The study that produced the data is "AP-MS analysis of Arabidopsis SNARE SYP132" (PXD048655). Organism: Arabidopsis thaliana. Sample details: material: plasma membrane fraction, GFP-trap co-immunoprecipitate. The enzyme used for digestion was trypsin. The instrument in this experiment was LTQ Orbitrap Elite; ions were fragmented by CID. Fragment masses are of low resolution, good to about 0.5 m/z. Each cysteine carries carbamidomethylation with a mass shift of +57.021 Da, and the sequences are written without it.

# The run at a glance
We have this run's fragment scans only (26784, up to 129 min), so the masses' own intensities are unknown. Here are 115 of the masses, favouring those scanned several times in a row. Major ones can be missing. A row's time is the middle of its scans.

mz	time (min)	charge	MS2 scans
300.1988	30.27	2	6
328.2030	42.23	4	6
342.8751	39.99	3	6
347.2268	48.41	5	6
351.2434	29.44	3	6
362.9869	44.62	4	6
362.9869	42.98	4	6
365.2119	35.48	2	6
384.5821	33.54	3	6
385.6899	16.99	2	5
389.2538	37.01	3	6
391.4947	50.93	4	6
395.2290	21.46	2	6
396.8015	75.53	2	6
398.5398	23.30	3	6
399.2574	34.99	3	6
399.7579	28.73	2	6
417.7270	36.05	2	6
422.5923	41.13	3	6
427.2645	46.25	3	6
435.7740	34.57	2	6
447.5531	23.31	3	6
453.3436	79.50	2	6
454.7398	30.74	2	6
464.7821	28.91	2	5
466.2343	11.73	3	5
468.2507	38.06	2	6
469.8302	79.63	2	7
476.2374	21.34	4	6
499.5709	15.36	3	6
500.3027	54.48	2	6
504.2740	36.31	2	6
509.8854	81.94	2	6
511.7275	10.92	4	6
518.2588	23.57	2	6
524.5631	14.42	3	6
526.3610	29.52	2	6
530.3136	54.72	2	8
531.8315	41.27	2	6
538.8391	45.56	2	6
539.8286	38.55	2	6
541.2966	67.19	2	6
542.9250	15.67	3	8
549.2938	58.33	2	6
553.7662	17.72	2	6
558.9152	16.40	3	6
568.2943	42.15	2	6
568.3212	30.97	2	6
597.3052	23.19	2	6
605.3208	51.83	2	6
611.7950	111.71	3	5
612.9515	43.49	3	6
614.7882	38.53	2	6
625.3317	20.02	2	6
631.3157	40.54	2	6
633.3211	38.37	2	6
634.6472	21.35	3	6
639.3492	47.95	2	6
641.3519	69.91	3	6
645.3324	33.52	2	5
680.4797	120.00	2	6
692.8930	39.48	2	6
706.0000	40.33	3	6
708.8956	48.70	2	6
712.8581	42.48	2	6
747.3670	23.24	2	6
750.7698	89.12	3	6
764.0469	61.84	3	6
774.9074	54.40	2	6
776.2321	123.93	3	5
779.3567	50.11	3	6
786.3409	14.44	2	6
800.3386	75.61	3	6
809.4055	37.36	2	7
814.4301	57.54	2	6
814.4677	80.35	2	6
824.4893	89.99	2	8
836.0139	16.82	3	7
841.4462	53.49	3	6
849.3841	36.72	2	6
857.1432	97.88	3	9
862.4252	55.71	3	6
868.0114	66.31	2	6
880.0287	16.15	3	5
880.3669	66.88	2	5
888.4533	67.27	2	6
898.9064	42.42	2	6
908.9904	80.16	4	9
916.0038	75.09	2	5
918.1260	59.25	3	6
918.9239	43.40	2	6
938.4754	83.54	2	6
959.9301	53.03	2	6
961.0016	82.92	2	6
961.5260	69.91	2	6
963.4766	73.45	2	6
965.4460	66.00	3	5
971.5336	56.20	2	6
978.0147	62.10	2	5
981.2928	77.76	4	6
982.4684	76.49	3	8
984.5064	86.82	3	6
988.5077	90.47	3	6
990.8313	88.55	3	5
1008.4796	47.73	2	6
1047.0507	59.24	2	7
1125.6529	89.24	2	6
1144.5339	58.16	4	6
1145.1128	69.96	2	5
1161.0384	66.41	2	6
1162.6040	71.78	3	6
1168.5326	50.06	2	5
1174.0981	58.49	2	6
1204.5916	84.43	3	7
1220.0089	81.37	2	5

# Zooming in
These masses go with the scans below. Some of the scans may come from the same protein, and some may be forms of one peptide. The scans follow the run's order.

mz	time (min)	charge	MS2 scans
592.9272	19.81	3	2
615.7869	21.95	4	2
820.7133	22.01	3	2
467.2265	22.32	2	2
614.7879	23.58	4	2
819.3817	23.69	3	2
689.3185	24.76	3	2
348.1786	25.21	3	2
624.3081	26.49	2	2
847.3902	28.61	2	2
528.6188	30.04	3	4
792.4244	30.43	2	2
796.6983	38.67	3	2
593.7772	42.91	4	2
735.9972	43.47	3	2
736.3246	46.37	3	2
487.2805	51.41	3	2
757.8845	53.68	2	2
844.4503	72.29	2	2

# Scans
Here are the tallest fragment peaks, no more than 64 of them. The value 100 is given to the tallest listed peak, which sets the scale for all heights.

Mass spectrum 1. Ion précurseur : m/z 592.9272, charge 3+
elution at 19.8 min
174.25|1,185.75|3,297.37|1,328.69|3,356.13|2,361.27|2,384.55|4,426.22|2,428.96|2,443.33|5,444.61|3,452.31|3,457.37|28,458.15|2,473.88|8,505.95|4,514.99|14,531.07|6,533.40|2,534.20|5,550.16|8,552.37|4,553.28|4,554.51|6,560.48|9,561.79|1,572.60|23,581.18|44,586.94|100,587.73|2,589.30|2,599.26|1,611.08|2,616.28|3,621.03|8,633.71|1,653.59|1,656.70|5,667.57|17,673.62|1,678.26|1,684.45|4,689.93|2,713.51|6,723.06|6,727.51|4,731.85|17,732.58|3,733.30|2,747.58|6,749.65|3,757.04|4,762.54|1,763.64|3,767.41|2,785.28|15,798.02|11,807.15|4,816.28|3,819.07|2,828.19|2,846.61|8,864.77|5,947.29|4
Assignments:
656.70 y6
428.96 y8(2+)
457.37 y9(2+)
514.99 y10(2+)
572.60 y11(2+)
667.57 y12(2+)
550.16 y15(3+)
444.61 b4
749.65 b6
864.77 b7
846.61 b7-18
586.94 precursor-18(3+)
Proposed sequence: EGKEW[+3.9949]DDGAEHDGVTK, 90%
Protein: Myrosinase-binding protein 1 (MBP1, Q9SAV0)

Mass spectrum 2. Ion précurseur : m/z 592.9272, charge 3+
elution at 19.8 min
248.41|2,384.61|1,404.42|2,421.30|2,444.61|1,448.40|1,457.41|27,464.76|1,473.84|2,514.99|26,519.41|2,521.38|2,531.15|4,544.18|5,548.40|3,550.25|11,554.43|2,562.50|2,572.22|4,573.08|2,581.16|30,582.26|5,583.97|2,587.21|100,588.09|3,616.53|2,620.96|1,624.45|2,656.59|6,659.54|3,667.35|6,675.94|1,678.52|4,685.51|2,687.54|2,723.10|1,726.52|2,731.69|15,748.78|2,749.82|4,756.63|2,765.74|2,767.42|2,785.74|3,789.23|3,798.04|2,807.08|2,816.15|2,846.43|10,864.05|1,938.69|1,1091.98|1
The same precursor as scan 1 and at about the same time. Shared peaks include that scan's y9(2+), y10(2+), y11(2+), y12(2+) and y15(3+).
Assignments:
457.41 y9(2+)
514.99 y10(2+)
572.22 y11(2+)
667.35 y12(2+)
731.69 y13(2+)
531.15 y14(3+)
550.25 y15(3+)
846.43 b7-18
587.21 precursor-18(3+)
Proposed sequence: EGKEW[+3.9949]DDGAEHDGVTK, 90%
Protein: Myrosinase-binding protein 1 (MBP1, Q9SAV0)

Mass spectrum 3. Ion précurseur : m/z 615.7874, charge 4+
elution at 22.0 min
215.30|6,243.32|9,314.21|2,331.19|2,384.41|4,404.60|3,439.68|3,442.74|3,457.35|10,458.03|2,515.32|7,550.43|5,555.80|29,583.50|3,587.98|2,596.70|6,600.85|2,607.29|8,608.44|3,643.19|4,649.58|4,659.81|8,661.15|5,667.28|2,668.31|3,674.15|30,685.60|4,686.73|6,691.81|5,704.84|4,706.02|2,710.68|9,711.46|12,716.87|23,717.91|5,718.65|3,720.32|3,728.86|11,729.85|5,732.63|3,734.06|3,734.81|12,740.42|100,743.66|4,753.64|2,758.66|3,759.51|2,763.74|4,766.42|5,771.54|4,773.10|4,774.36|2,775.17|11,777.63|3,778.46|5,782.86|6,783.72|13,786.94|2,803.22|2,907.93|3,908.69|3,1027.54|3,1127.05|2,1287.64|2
Assignments:
457.35 y9(2+)
740.42 y21(3+)
243.32 b2
314.21 b3
716.87 b13(2+)
774.36 b14(2+)
710.68 y20-18(3+) or y20-17(3+)
Proposed sequence: LEAQGGKEGKEW[+3.9949]DDGAEHDGVTK, 75%
Protein: Myrosinase-binding protein 1 (MBP1, Q9SAV0), if the peptide is right

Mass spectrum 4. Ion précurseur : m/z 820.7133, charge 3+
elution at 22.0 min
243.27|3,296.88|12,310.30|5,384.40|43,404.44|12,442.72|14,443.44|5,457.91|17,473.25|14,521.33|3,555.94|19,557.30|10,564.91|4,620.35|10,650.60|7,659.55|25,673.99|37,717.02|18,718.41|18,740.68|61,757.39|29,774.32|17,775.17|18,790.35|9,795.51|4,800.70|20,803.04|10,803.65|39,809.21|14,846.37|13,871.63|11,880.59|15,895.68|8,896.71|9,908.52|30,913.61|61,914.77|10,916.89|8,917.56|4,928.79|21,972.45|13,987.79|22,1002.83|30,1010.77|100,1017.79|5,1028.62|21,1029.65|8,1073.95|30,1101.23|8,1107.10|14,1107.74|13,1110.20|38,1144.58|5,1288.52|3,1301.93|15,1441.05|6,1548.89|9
Assignments:
404.44 y4
913.61 y9
1028.62 y10
673.99 y19(3+)
1073.95 y20(2+)
243.27 b2
659.55 b12(2+)
717.02 b13(2+)
774.32 b14(2+)
803.04 b15(2+)
1107.10 b21(2+)
895.68 y9-18
795.51 b8-18
650.60 b12-18(2+)
914.77 y9+i
1029.65 y10+i
Proposed sequence: LEAQGGKEGKEW[+3.9949]DDGAEHDGVTK, 75%
Protein: Myrosinase-binding protein 1 (MBP1, Q9SAV0), if the peptide is right

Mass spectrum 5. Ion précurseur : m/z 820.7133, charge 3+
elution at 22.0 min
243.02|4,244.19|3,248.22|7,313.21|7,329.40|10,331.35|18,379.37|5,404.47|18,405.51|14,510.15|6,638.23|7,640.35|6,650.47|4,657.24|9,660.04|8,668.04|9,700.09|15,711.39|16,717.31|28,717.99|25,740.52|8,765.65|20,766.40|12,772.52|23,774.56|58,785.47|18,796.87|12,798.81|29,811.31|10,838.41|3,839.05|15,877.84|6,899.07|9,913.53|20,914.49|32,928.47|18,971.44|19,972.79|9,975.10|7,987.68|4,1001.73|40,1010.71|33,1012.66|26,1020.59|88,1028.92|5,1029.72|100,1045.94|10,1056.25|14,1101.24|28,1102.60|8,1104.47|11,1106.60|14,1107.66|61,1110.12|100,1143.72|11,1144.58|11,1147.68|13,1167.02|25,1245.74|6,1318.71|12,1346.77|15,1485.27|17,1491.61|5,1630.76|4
Assignments:
248.22 y2
404.47 y4
785.47 y7
913.53 y9
1143.72 y11
243.02 b2
717.31 b13(2+)
774.56 b14(2+)
971.44 b18(2+)
1028.92 b19(2+)
1630.76 y15-17
650.47 b12-18(2+)
765.65 b14-18(2+)
Proposed sequence: LEAQGGKEGKEW[+3.9949]DDGAEHDGVTK, 25%
Protein: Myrosinase-binding protein 1 (MBP1, Q9SAV0), if the peptide is right

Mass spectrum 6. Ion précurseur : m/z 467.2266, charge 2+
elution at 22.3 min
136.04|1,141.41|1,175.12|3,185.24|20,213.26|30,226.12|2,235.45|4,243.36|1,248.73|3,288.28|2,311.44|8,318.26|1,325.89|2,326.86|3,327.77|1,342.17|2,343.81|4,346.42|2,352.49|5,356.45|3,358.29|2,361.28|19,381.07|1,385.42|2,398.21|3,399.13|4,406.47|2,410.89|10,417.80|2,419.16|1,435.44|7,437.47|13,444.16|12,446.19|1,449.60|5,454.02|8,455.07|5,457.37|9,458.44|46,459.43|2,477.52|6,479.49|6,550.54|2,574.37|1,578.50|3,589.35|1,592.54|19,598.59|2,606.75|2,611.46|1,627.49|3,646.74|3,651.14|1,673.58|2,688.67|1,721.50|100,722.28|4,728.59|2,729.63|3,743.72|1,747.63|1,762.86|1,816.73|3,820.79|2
Assignments:
175.12 y1
477.52 y4
592.54 y5
721.50 y6
361.28 y6(2+)
410.89 y7(2+)
213.26 b2
457.37 b4
185.24 a2
458.44 precursor-18(2+)
Proposed sequence: LVEN[+0.9840]GNMR, 98%
Protein: Protein HHL1, chloroplastic (HHL1, Q8LDL0)

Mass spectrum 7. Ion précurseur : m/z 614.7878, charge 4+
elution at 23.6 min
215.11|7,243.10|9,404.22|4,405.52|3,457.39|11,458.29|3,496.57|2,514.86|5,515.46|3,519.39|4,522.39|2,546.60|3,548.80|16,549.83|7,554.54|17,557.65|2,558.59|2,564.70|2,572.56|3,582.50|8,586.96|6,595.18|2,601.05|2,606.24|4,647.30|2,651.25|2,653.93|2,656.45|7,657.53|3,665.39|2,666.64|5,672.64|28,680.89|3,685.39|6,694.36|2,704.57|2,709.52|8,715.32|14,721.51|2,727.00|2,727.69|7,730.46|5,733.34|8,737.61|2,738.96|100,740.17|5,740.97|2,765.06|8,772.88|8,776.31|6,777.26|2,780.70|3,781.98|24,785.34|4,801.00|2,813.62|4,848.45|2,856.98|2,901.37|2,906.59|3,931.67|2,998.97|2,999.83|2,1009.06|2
Assignments:
404.22 y4
519.39 y5
457.39 y9(2+)
572.56 y11(2+)
665.39 y12(2+)
548.80 y15(3+)
672.64 y19(3+)
738.96 y21(3+)
781.98 y22(3+)
243.10 b2
715.32 y20(3+) or b13(2+)
Proposed sequence: LEAQGGKEGKEWDDGAEHDGVTK, 99%
Protein: Myrosinase-binding protein 1 (MBP1, Q9SAV0)

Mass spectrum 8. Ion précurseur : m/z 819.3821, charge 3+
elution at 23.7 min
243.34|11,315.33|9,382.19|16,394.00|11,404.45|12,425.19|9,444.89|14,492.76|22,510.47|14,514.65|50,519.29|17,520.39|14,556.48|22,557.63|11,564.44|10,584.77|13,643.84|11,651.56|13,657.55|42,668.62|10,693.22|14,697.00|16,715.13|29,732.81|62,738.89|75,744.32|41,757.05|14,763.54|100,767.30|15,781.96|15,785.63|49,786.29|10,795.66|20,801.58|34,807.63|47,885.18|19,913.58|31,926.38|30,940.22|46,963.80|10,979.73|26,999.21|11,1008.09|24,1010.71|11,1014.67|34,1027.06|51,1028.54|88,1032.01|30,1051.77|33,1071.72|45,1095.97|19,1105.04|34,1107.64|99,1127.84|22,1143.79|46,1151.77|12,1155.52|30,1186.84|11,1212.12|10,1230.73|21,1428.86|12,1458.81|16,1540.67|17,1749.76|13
The same neutral mass as scan 7, in a different charge state and at about the same time. Shared peaks include scan 7's b2, y4, y5, y21(3+) and y22(3+).
Assignments:
404.45 y4
519.29 y5
785.63 y7
913.58 y9
1028.54 y10
1143.79 y11
382.19 y11(3+)
1458.81 y13
979.73 y18(2+)
1008.09 y19(2+)
1107.64 y21(2+)
738.89 y21(3+)
781.96 y22(3+)
243.34 b2
556.48 b6
1127.84 b11
564.44 b11(2+)
657.55 b12(2+)
1428.86 b13
715.13 b13(2+)
1027.06 b19(2+)
1105.04 b21(2+)
1155.52 b22(2+)
1010.71 y10-18
999.21 y19-18(2+)
795.66 b8-18
763.54 b14-18(2+)
Proposed sequence: LEAQGGKEGKEWDDGAEHDGVTK, 99%
Protein: Myrosinase-binding protein 1 (MBP1, Q9SAV0)

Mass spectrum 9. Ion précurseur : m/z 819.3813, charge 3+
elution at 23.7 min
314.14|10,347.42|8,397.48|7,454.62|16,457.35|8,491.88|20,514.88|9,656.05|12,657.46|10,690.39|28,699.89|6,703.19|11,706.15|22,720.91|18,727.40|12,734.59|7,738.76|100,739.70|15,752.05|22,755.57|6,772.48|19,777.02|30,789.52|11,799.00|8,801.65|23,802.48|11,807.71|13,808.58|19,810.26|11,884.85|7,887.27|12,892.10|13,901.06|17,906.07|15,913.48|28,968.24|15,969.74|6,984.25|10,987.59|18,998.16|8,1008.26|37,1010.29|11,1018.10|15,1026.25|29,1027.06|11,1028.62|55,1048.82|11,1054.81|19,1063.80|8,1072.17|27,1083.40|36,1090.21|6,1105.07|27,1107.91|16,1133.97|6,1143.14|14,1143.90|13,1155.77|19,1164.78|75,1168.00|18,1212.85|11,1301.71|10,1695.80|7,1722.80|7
The same precursor as scan 8 and at about the same time. Recurring here: that scan's b12(2+), b21(2+), b22(2+), y9, y10, y19(2+), y21(2+) and y21(3+).
Assignments:
347.42 y3
913.48 y9
457.35 y9(2+)
1028.62 y10
514.88 y10(2+)
887.27 y16(2+)
1008.26 y19(2+)
1072.17 y20(2+)
1107.91 y21(2+)
738.76 y21(3+)
314.14 b3
657.46 b12(2+)
772.48 b14(2+)
901.06 b17(2+)
969.74 b18(2+)
1105.07 b21(2+)
1155.77 b22(2+)
720.91 y13-18(2+)
892.10 b17-18(2+)
1018.10 b19-18(2+)
Proposed sequence: LEAQGGKEGKEWDDGAEHDGVTK, 99%
Protein: Myrosinase-binding protein 1 (MBP1, Q9SAV0)

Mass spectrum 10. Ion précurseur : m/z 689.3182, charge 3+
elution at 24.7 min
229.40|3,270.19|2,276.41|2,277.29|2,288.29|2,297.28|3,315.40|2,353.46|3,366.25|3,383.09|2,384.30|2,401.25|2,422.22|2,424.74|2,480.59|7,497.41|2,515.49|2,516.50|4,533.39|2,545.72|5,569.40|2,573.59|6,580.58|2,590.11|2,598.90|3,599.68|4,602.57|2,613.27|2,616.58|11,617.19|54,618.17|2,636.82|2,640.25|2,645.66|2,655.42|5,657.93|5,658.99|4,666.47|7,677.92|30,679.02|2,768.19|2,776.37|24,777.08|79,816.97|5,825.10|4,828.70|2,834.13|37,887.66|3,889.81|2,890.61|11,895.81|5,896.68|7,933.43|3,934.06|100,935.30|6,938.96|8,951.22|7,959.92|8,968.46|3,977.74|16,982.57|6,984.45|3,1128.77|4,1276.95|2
Assignments:
776.37 y14(2+)
889.81 y16(2+)
933.43 y17(2+)
288.29 b3
401.25 b4
895.81 b17(2+)
616.58 y17-18(3+)
Proposed sequence: LSSLNPGSDEKTEETSDEK, 90%
Protein: Protein HHL1, chloroplastic (HHL1, Q8LDL0)

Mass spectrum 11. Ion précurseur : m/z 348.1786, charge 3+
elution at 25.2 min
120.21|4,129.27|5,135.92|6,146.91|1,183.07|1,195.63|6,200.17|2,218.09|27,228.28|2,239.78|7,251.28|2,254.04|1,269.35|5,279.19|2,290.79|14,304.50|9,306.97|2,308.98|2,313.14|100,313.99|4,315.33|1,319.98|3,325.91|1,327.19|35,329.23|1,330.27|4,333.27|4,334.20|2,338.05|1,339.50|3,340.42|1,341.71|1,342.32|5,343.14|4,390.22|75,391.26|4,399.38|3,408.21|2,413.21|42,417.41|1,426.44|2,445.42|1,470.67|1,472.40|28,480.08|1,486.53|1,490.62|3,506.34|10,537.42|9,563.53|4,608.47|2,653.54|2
Assignments:
218.09 y2
333.27 y3
390.22 y4
195.63 y4(2+)
537.42 y5
269.35 y5(2+)
472.40 y8(2+)
506.34 b4
653.54 b5
327.19 b5(2+)
413.21 b7(2+)
120.21 imm. F
391.26 y4+i
Proposed sequence: VKDYFGDAK, 99%
Protein: Protein HHL1, chloroplastic (HHL1, Q8LDL0)

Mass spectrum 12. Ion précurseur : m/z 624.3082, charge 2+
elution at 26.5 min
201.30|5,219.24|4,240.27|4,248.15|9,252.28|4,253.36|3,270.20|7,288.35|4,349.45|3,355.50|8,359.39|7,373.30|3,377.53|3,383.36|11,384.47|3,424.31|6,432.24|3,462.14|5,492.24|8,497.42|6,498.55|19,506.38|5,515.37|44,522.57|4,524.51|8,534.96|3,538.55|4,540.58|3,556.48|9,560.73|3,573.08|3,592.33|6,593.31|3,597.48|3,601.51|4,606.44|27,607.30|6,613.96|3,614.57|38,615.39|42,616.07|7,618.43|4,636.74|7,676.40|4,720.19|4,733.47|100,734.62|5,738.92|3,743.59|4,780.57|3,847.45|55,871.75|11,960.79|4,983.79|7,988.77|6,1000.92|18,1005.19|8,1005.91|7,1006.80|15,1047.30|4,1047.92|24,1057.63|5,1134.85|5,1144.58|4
Assignments:
248.15 y2
492.24 y4
733.47 y7
847.45 y8
201.30 b2
288.35 b3
515.37 b5
871.75 b9
359.39 y3-18
618.43 y6-18
270.20 b3-18
383.36 b4-18
497.42 b5-18
498.55 b5-17
373.30 a4
615.39 precursor-18(2+)
384.47 b4-18+i
734.62 y7+i
Proposed sequence: LSSLNPGSDEKT, 99%
Protein: Protein HHL1, chloroplastic (HHL1, Q8LDL0)

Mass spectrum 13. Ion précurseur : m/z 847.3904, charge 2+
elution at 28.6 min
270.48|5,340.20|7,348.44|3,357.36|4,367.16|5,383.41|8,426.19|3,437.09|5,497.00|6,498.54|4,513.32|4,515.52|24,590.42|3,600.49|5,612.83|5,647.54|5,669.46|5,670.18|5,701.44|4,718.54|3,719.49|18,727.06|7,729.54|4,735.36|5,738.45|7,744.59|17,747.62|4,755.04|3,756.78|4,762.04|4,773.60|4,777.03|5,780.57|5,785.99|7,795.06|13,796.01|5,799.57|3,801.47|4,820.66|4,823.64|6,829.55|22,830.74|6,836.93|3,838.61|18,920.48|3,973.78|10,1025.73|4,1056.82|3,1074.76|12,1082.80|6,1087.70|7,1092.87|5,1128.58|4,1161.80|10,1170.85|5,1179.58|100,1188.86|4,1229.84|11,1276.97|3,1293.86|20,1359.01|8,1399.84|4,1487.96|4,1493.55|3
Compared with scan 12, the neutral mass is about 446.16 Da heavier. Recurring here: scan 12's b5. Shifted by that mass: that scan's y7 to 1179.58 (y11 here), y8 to 1293.86 (y12 here).
Assignments:
823.64 y7
1025.73 y9
1082.80 y10
1179.58 y11
1293.86 y12
647.54 y12(2+)
747.62 y14(2+)
515.52 b5
669.46 b7
756.78 b8
1229.84 b12
1359.01 b13
1487.96 b14
744.59 b14(2+)
795.06 b15(2+)
1161.80 y11-18
270.48 b3-18
383.41 b4-18
498.54 b5-17
838.61 precursor-18(2+)
Proposed sequence: LSSLNPGSDEKTEETS, 99%
Protein: Protein HHL1, chloroplastic (HHL1, Q8LDL0)

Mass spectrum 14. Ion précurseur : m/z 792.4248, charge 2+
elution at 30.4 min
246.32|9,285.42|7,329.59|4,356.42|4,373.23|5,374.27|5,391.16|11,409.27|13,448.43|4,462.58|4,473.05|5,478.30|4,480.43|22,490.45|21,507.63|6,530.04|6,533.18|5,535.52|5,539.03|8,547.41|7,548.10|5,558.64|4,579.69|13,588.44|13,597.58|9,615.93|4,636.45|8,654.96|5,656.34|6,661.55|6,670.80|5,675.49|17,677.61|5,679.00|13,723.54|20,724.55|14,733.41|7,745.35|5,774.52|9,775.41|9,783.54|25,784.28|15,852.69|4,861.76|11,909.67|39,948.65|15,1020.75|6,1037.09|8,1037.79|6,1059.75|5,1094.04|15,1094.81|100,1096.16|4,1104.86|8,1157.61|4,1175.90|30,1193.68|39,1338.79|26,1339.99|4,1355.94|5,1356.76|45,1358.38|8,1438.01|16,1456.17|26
Assignments:
246.32 y2
409.27 y3
480.43 y4
636.45 y6
723.54 y7
852.69 y8
909.67 y9
1037.79 y10
1094.81 y11
548.10 y11(2+)
1193.68 y12
597.58 y12(2+)
1356.76 y13
679.00 y13(2+)
1456.17 y14
490.45 b4
547.41 b5
675.49 b6
861.76 b8
948.65 b9
1104.86 b11
1175.90 b12
1338.79 b13
1438.01 b14
1020.75 y10-17
539.03 y11-18(2+)
373.23 b3-18
1157.61 b12-18
579.69 y5 or b12-18(2+)
588.44 b12(2+) or y12-18(2+)
783.54 precursor-18(2+)
1339.99 b13+i
Proposed sequence: KVYVGQGESGVAYVK, 99%
Protein: Myrosinase-binding protein 1 (MBP1, Q9SAV0)

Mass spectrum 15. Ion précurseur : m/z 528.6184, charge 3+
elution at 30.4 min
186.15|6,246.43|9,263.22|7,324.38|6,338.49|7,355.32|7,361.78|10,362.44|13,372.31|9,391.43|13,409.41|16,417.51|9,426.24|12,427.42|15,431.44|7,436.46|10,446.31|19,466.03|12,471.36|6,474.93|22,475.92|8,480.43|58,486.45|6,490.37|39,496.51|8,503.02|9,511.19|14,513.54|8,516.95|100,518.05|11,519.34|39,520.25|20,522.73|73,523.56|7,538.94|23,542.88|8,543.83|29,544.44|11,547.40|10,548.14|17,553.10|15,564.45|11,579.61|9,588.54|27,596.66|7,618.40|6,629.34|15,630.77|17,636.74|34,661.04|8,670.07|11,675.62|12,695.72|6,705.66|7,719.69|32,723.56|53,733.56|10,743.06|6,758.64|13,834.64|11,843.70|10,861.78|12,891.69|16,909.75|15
Same neutral mass as scan 14, at another charge and at about the same time. Shared peaks include scan 14's b4, b5, b6, y3, y4, y7, y9 and y11(2+).
Assignments:
409.41 y3
480.43 y4
723.56 y7
362.44 y7(2+)
909.75 y9
519.34 y10(2+)
548.14 y11(2+)
490.37 b4
547.40 b5
675.62 b6
338.49 b6(2+)
431.44 b8(2+)
474.93 b9(2+)
553.10 b11(2+)
719.69 b14(2+)
618.40 y6-18
466.03 b9-18(2+)
661.04 b13-18(2+)
391.43 b3 or y3-18
579.61 y5 or b12-18(2+)
588.54 b12(2+) or y12-18(2+)
670.07 b13(2+) or y13-18(2+)
522.73 precursor-18(3+)
Proposed sequence: KVYVGQGESGVAYVK, 99%
Protein: Myrosinase-binding protein 1 (MBP1, Q9SAV0)

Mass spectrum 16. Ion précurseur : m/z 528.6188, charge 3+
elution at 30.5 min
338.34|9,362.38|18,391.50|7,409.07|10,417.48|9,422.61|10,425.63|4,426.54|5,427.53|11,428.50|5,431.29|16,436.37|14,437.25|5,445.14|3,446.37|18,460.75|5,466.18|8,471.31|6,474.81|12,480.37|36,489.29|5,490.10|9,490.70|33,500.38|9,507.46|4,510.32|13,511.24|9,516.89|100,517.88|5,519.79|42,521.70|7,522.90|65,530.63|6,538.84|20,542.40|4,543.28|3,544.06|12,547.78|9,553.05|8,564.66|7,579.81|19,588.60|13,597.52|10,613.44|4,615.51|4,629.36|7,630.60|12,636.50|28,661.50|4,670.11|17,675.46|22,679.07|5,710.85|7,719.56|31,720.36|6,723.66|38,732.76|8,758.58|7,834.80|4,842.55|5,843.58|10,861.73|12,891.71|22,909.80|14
The same neutral mass as scan 14, at another charge and at about the same time. The peaks in common include scan 14's b6, b8, y4, y6, y7, y9, y12(2+) and y13(2+).
Assignments:
480.37 y4
636.50 y6
723.66 y7
362.38 y7(2+)
909.80 y9
597.52 y12(2+)
679.07 y13(2+)
490.70 b4
675.46 b6
338.34 b6(2+)
732.76 b7
861.73 b8
553.05 b11(2+)
719.56 b14(2+)
530.63 b5-17
422.61 b8-18(2+)
466.18 b9-18(2+)
544.06 b11-18(2+)
588.60 b12(2+) or y12-18(2+)
670.11 b13(2+) or y13-18(2+)
522.90 precursor-18(3+)
Proposed sequence: KVYVGQGESGVAYVK, 99%
Protein: Myrosinase-binding protein 1 (MBP1, Q9SAV0)

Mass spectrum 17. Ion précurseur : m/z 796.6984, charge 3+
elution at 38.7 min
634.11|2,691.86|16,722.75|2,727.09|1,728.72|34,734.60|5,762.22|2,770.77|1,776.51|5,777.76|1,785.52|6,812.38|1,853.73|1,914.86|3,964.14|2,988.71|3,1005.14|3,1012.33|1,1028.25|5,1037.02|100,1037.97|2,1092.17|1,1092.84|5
Assignments:
914.86 y16(2+)
Proposed sequence: TSQPFGM[+15.9949]TAGEHFELKEDGYK, 60%
Protein: Myrosinase-binding protein 1 (MBP1, Q9SAV0) (or a close relative), if the peptide is right

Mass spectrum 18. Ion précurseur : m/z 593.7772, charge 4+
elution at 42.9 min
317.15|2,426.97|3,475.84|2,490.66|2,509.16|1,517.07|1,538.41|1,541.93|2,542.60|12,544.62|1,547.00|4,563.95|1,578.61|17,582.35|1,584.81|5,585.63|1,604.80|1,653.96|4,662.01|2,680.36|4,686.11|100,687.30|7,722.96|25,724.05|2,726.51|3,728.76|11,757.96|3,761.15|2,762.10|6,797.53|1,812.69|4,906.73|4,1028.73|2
Assignments:
426.97 y7(2+)
726.51 y12(2+)
762.10 y13(2+)
812.69 y14(2+)
906.73 y16(2+)
653.96 y17(3+)
686.11 y18(3+)
728.76 y19(3+)
757.96 y20(3+)
722.96 y19-18(3+)
Proposed sequence: TSQPFGMTAGEHFELKEDGYK, 99%
Protein: Myrosinase-binding protein 1 (MBP1, Q9SAV0) (or a close relative)

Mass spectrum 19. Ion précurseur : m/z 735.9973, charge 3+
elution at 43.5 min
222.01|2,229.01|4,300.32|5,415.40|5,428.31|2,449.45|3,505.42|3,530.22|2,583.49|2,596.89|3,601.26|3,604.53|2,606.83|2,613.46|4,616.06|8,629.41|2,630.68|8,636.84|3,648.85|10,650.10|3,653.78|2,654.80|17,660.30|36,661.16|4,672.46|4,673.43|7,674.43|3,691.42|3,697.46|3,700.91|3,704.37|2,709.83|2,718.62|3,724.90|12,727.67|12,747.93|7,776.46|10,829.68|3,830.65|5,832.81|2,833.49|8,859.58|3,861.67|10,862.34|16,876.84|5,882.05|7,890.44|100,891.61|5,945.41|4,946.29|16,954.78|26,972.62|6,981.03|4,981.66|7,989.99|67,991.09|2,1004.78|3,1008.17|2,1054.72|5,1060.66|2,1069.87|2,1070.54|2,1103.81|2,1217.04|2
Assignments:
673.43 y5
861.67 y16(2+)
660.30 y19(3+)
229.01 b2
300.32 b3
428.31 b4
674.43 y5+i
Proposed sequence: VEAQGGNGGETFDDGVFDHVR, 90%
Protein: Myrosinase-binding protein 1 (MBP1, Q9SAV0)

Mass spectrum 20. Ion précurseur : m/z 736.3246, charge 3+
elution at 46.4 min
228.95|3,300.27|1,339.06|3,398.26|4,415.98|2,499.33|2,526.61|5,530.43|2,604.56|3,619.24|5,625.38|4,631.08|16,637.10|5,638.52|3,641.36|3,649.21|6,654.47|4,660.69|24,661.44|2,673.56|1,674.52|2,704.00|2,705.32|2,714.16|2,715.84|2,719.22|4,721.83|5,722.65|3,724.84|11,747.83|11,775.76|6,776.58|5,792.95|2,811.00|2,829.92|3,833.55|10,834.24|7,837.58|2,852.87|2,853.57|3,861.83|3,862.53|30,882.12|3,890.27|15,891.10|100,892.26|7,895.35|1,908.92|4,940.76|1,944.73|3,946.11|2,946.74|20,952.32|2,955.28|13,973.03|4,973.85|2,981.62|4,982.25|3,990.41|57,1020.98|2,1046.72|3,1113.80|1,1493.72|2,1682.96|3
Against scan 19, this peptide measures about 0.98 Da heavier. Recurring here: that scan's b2, y16(2+) and y19(3+).
Assignments:
1493.72 y13
747.83 y13(2+)
775.76 y14(2+)
833.55 y15(2+)
861.83 y16(2+)
990.41 y19(2+)
660.69 y19(3+)
228.95 b2
852.87 y16-18(2+)
631.08 y18-17(3+) or y18-18(3+)
890.27 y17(2+) or b18-18(2+)
Proposed sequence: VEAQGGN[+0.9840]GGETFDDGVFDHVR, 75%
Protein: Myrosinase-binding protein 1 (MBP1, Q9SAV0), if the peptide is right

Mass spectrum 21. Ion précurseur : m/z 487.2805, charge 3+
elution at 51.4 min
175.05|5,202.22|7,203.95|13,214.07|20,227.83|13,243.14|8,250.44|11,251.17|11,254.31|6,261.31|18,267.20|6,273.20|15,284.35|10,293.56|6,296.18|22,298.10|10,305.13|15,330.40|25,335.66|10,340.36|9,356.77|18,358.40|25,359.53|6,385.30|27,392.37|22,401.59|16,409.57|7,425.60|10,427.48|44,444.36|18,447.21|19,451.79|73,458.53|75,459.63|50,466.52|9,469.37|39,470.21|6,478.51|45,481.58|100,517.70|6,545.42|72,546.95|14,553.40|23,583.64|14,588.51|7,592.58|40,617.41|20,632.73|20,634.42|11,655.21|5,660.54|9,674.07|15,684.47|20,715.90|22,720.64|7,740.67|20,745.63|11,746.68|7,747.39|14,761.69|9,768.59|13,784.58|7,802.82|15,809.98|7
Assignments:
545.42 y4
592.58 y12(2+)
674.07 y13(2+)
632.73 b7
745.63 b8
802.82 b9
458.53 b10(2+)
784.58 b9-18
358.40 b3-18 or y6(2+)
481.58 precursor-18(3+)
Proposed sequence: IYVAAGGLGIEQIR, 95%
Protein: Myrosinase-binding protein 1 (MBP1, Q9SAV0)

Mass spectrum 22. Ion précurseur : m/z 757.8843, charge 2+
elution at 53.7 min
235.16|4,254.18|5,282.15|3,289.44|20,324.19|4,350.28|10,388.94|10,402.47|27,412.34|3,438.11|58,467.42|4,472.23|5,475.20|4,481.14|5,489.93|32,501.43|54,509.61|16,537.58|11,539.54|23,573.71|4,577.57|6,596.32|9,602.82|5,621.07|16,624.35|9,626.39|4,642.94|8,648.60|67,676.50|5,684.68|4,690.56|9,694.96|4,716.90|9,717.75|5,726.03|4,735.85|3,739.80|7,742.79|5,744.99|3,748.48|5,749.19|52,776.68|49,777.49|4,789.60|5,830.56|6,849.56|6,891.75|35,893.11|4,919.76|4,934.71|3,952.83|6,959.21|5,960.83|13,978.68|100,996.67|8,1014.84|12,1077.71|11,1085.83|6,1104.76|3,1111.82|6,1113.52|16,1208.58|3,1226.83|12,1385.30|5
Assignments:
289.44 y3
402.47 y4
501.43 y5
648.60 y6
776.68 y7
388.94 y7(2+)
891.75 y8
978.68 y9
489.93 y9(2+)
1077.71 y10
539.54 y10(2+)
621.07 y11(2+)
438.11 b3
537.58 b4
624.35 b5
1014.84 b8
1113.52 b9
1226.83 b10
960.83 y9-18
849.56 b7-18
996.67 b8-18
509.61 a4
596.32 a5
749.19 precursor-18(2+)
777.49 y7+i
Proposed sequence: [-17.0265]-QYYVSDKFVIGGR, 99%
Protein: MATH domain-containing protein (AXX17_At3g30800, A0A178VE46)

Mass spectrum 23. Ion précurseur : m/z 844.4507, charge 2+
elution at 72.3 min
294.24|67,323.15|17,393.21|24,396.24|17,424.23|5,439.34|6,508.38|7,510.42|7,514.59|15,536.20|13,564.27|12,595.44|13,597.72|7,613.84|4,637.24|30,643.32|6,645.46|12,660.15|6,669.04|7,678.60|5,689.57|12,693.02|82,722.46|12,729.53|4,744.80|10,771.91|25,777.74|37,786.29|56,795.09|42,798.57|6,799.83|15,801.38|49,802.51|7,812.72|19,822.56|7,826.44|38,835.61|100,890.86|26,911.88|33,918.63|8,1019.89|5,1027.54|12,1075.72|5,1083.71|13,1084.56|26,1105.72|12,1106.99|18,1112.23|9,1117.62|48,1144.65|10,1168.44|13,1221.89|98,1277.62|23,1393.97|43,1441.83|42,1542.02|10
Assignments:
294.24 y2
393.21 y3
678.60 y6
777.74 y7
890.86 y8
1019.89 y9
510.42 y9(2+)
1106.99 y10
1221.89 y11
693.02 y12(2+)
1441.83 y13
795.09 y14(2+)
798.57 b7
1542.02 b14
786.29 y14-18(2+)
564.27 b5-18
439.34 a4
1083.71 a10
835.61 precursor-18(2+)
Proposed sequence: VFGYN[+0.9840]SEIVTALVFK, 98%
Protein: Myrosinase-binding protein 1 (MBP1, Q9SAV0)

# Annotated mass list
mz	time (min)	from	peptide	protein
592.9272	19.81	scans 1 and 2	EGKEW[+3.9949]DDGAEHDGVTK	MBP1
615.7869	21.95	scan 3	LEAQGGKEGKEW[+3.9949]DDGAEHDGVTK (uncertain)	MBP1, if the peptide is right
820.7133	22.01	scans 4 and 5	LEAQGGKEGKEW[+3.9949]DDGAEHDGVTK (uncertain)	MBP1, if the peptide is right
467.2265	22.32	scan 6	LVEN[+0.9840]GNMR	HHL1
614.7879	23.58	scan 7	LEAQGGKEGKEWDDGAEHDGVTK	MBP1
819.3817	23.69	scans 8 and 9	LEAQGGKEGKEWDDGAEHDGVTK	MBP1
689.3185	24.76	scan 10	LSSLNPGSDEKTEETSDEK	HHL1
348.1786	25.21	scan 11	VKDYFGDAK	HHL1
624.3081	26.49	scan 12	LSSLNPGSDEKT	HHL1
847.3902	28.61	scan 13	LSSLNPGSDEKTEETS	HHL1
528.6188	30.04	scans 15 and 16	KVYVGQGESGVAYVK	MBP1
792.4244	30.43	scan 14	KVYVGQGESGVAYVK	MBP1
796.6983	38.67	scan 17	TSQPFGM[+15.9949]TAGEHFELKEDGYK (uncertain)	MBP1 (or a close relative), if the peptide is right
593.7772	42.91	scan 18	TSQPFGMTAGEHFELKEDGYK	MBP1 (or a close relative)
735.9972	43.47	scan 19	VEAQGGNGGETFDDGVFDHVR	MBP1
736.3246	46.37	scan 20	VEAQGGN[+0.9840]GGETFDDGVFDHVR (uncertain)	MBP1, if the peptide is right
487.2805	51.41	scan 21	IYVAAGGLGIEQIR	MBP1
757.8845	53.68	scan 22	[-17.0265]-QYYVSDKFVIGGR	MATH domain-containing protein (A0A178VE46)
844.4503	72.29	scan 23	VFGYN[+0.9840]SEIVTALVFK	MBP1

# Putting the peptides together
- Scans 1, 2, 7, 8, 9, 14, 15, 16, 18, 19, 21 and 23: 7 peptides of Myrosinase-binding protein 1 (MBP1, Q9SAV0). These scans cover residues 9-45, 160-195, 238-252 and 412-432 of its 462 residues. 1 of the peptides could also come from a close relative. Scans 3, 4, 5, 17 and 20 may belong here too.
- Scans 6, 10, 11, 12 and 13: 5 peptides of Protein HHL1, chloroplastic (HHL1, Q8LDL0). These scans cover residues 165-172, 196-204 and 210-228 of its 231 residues.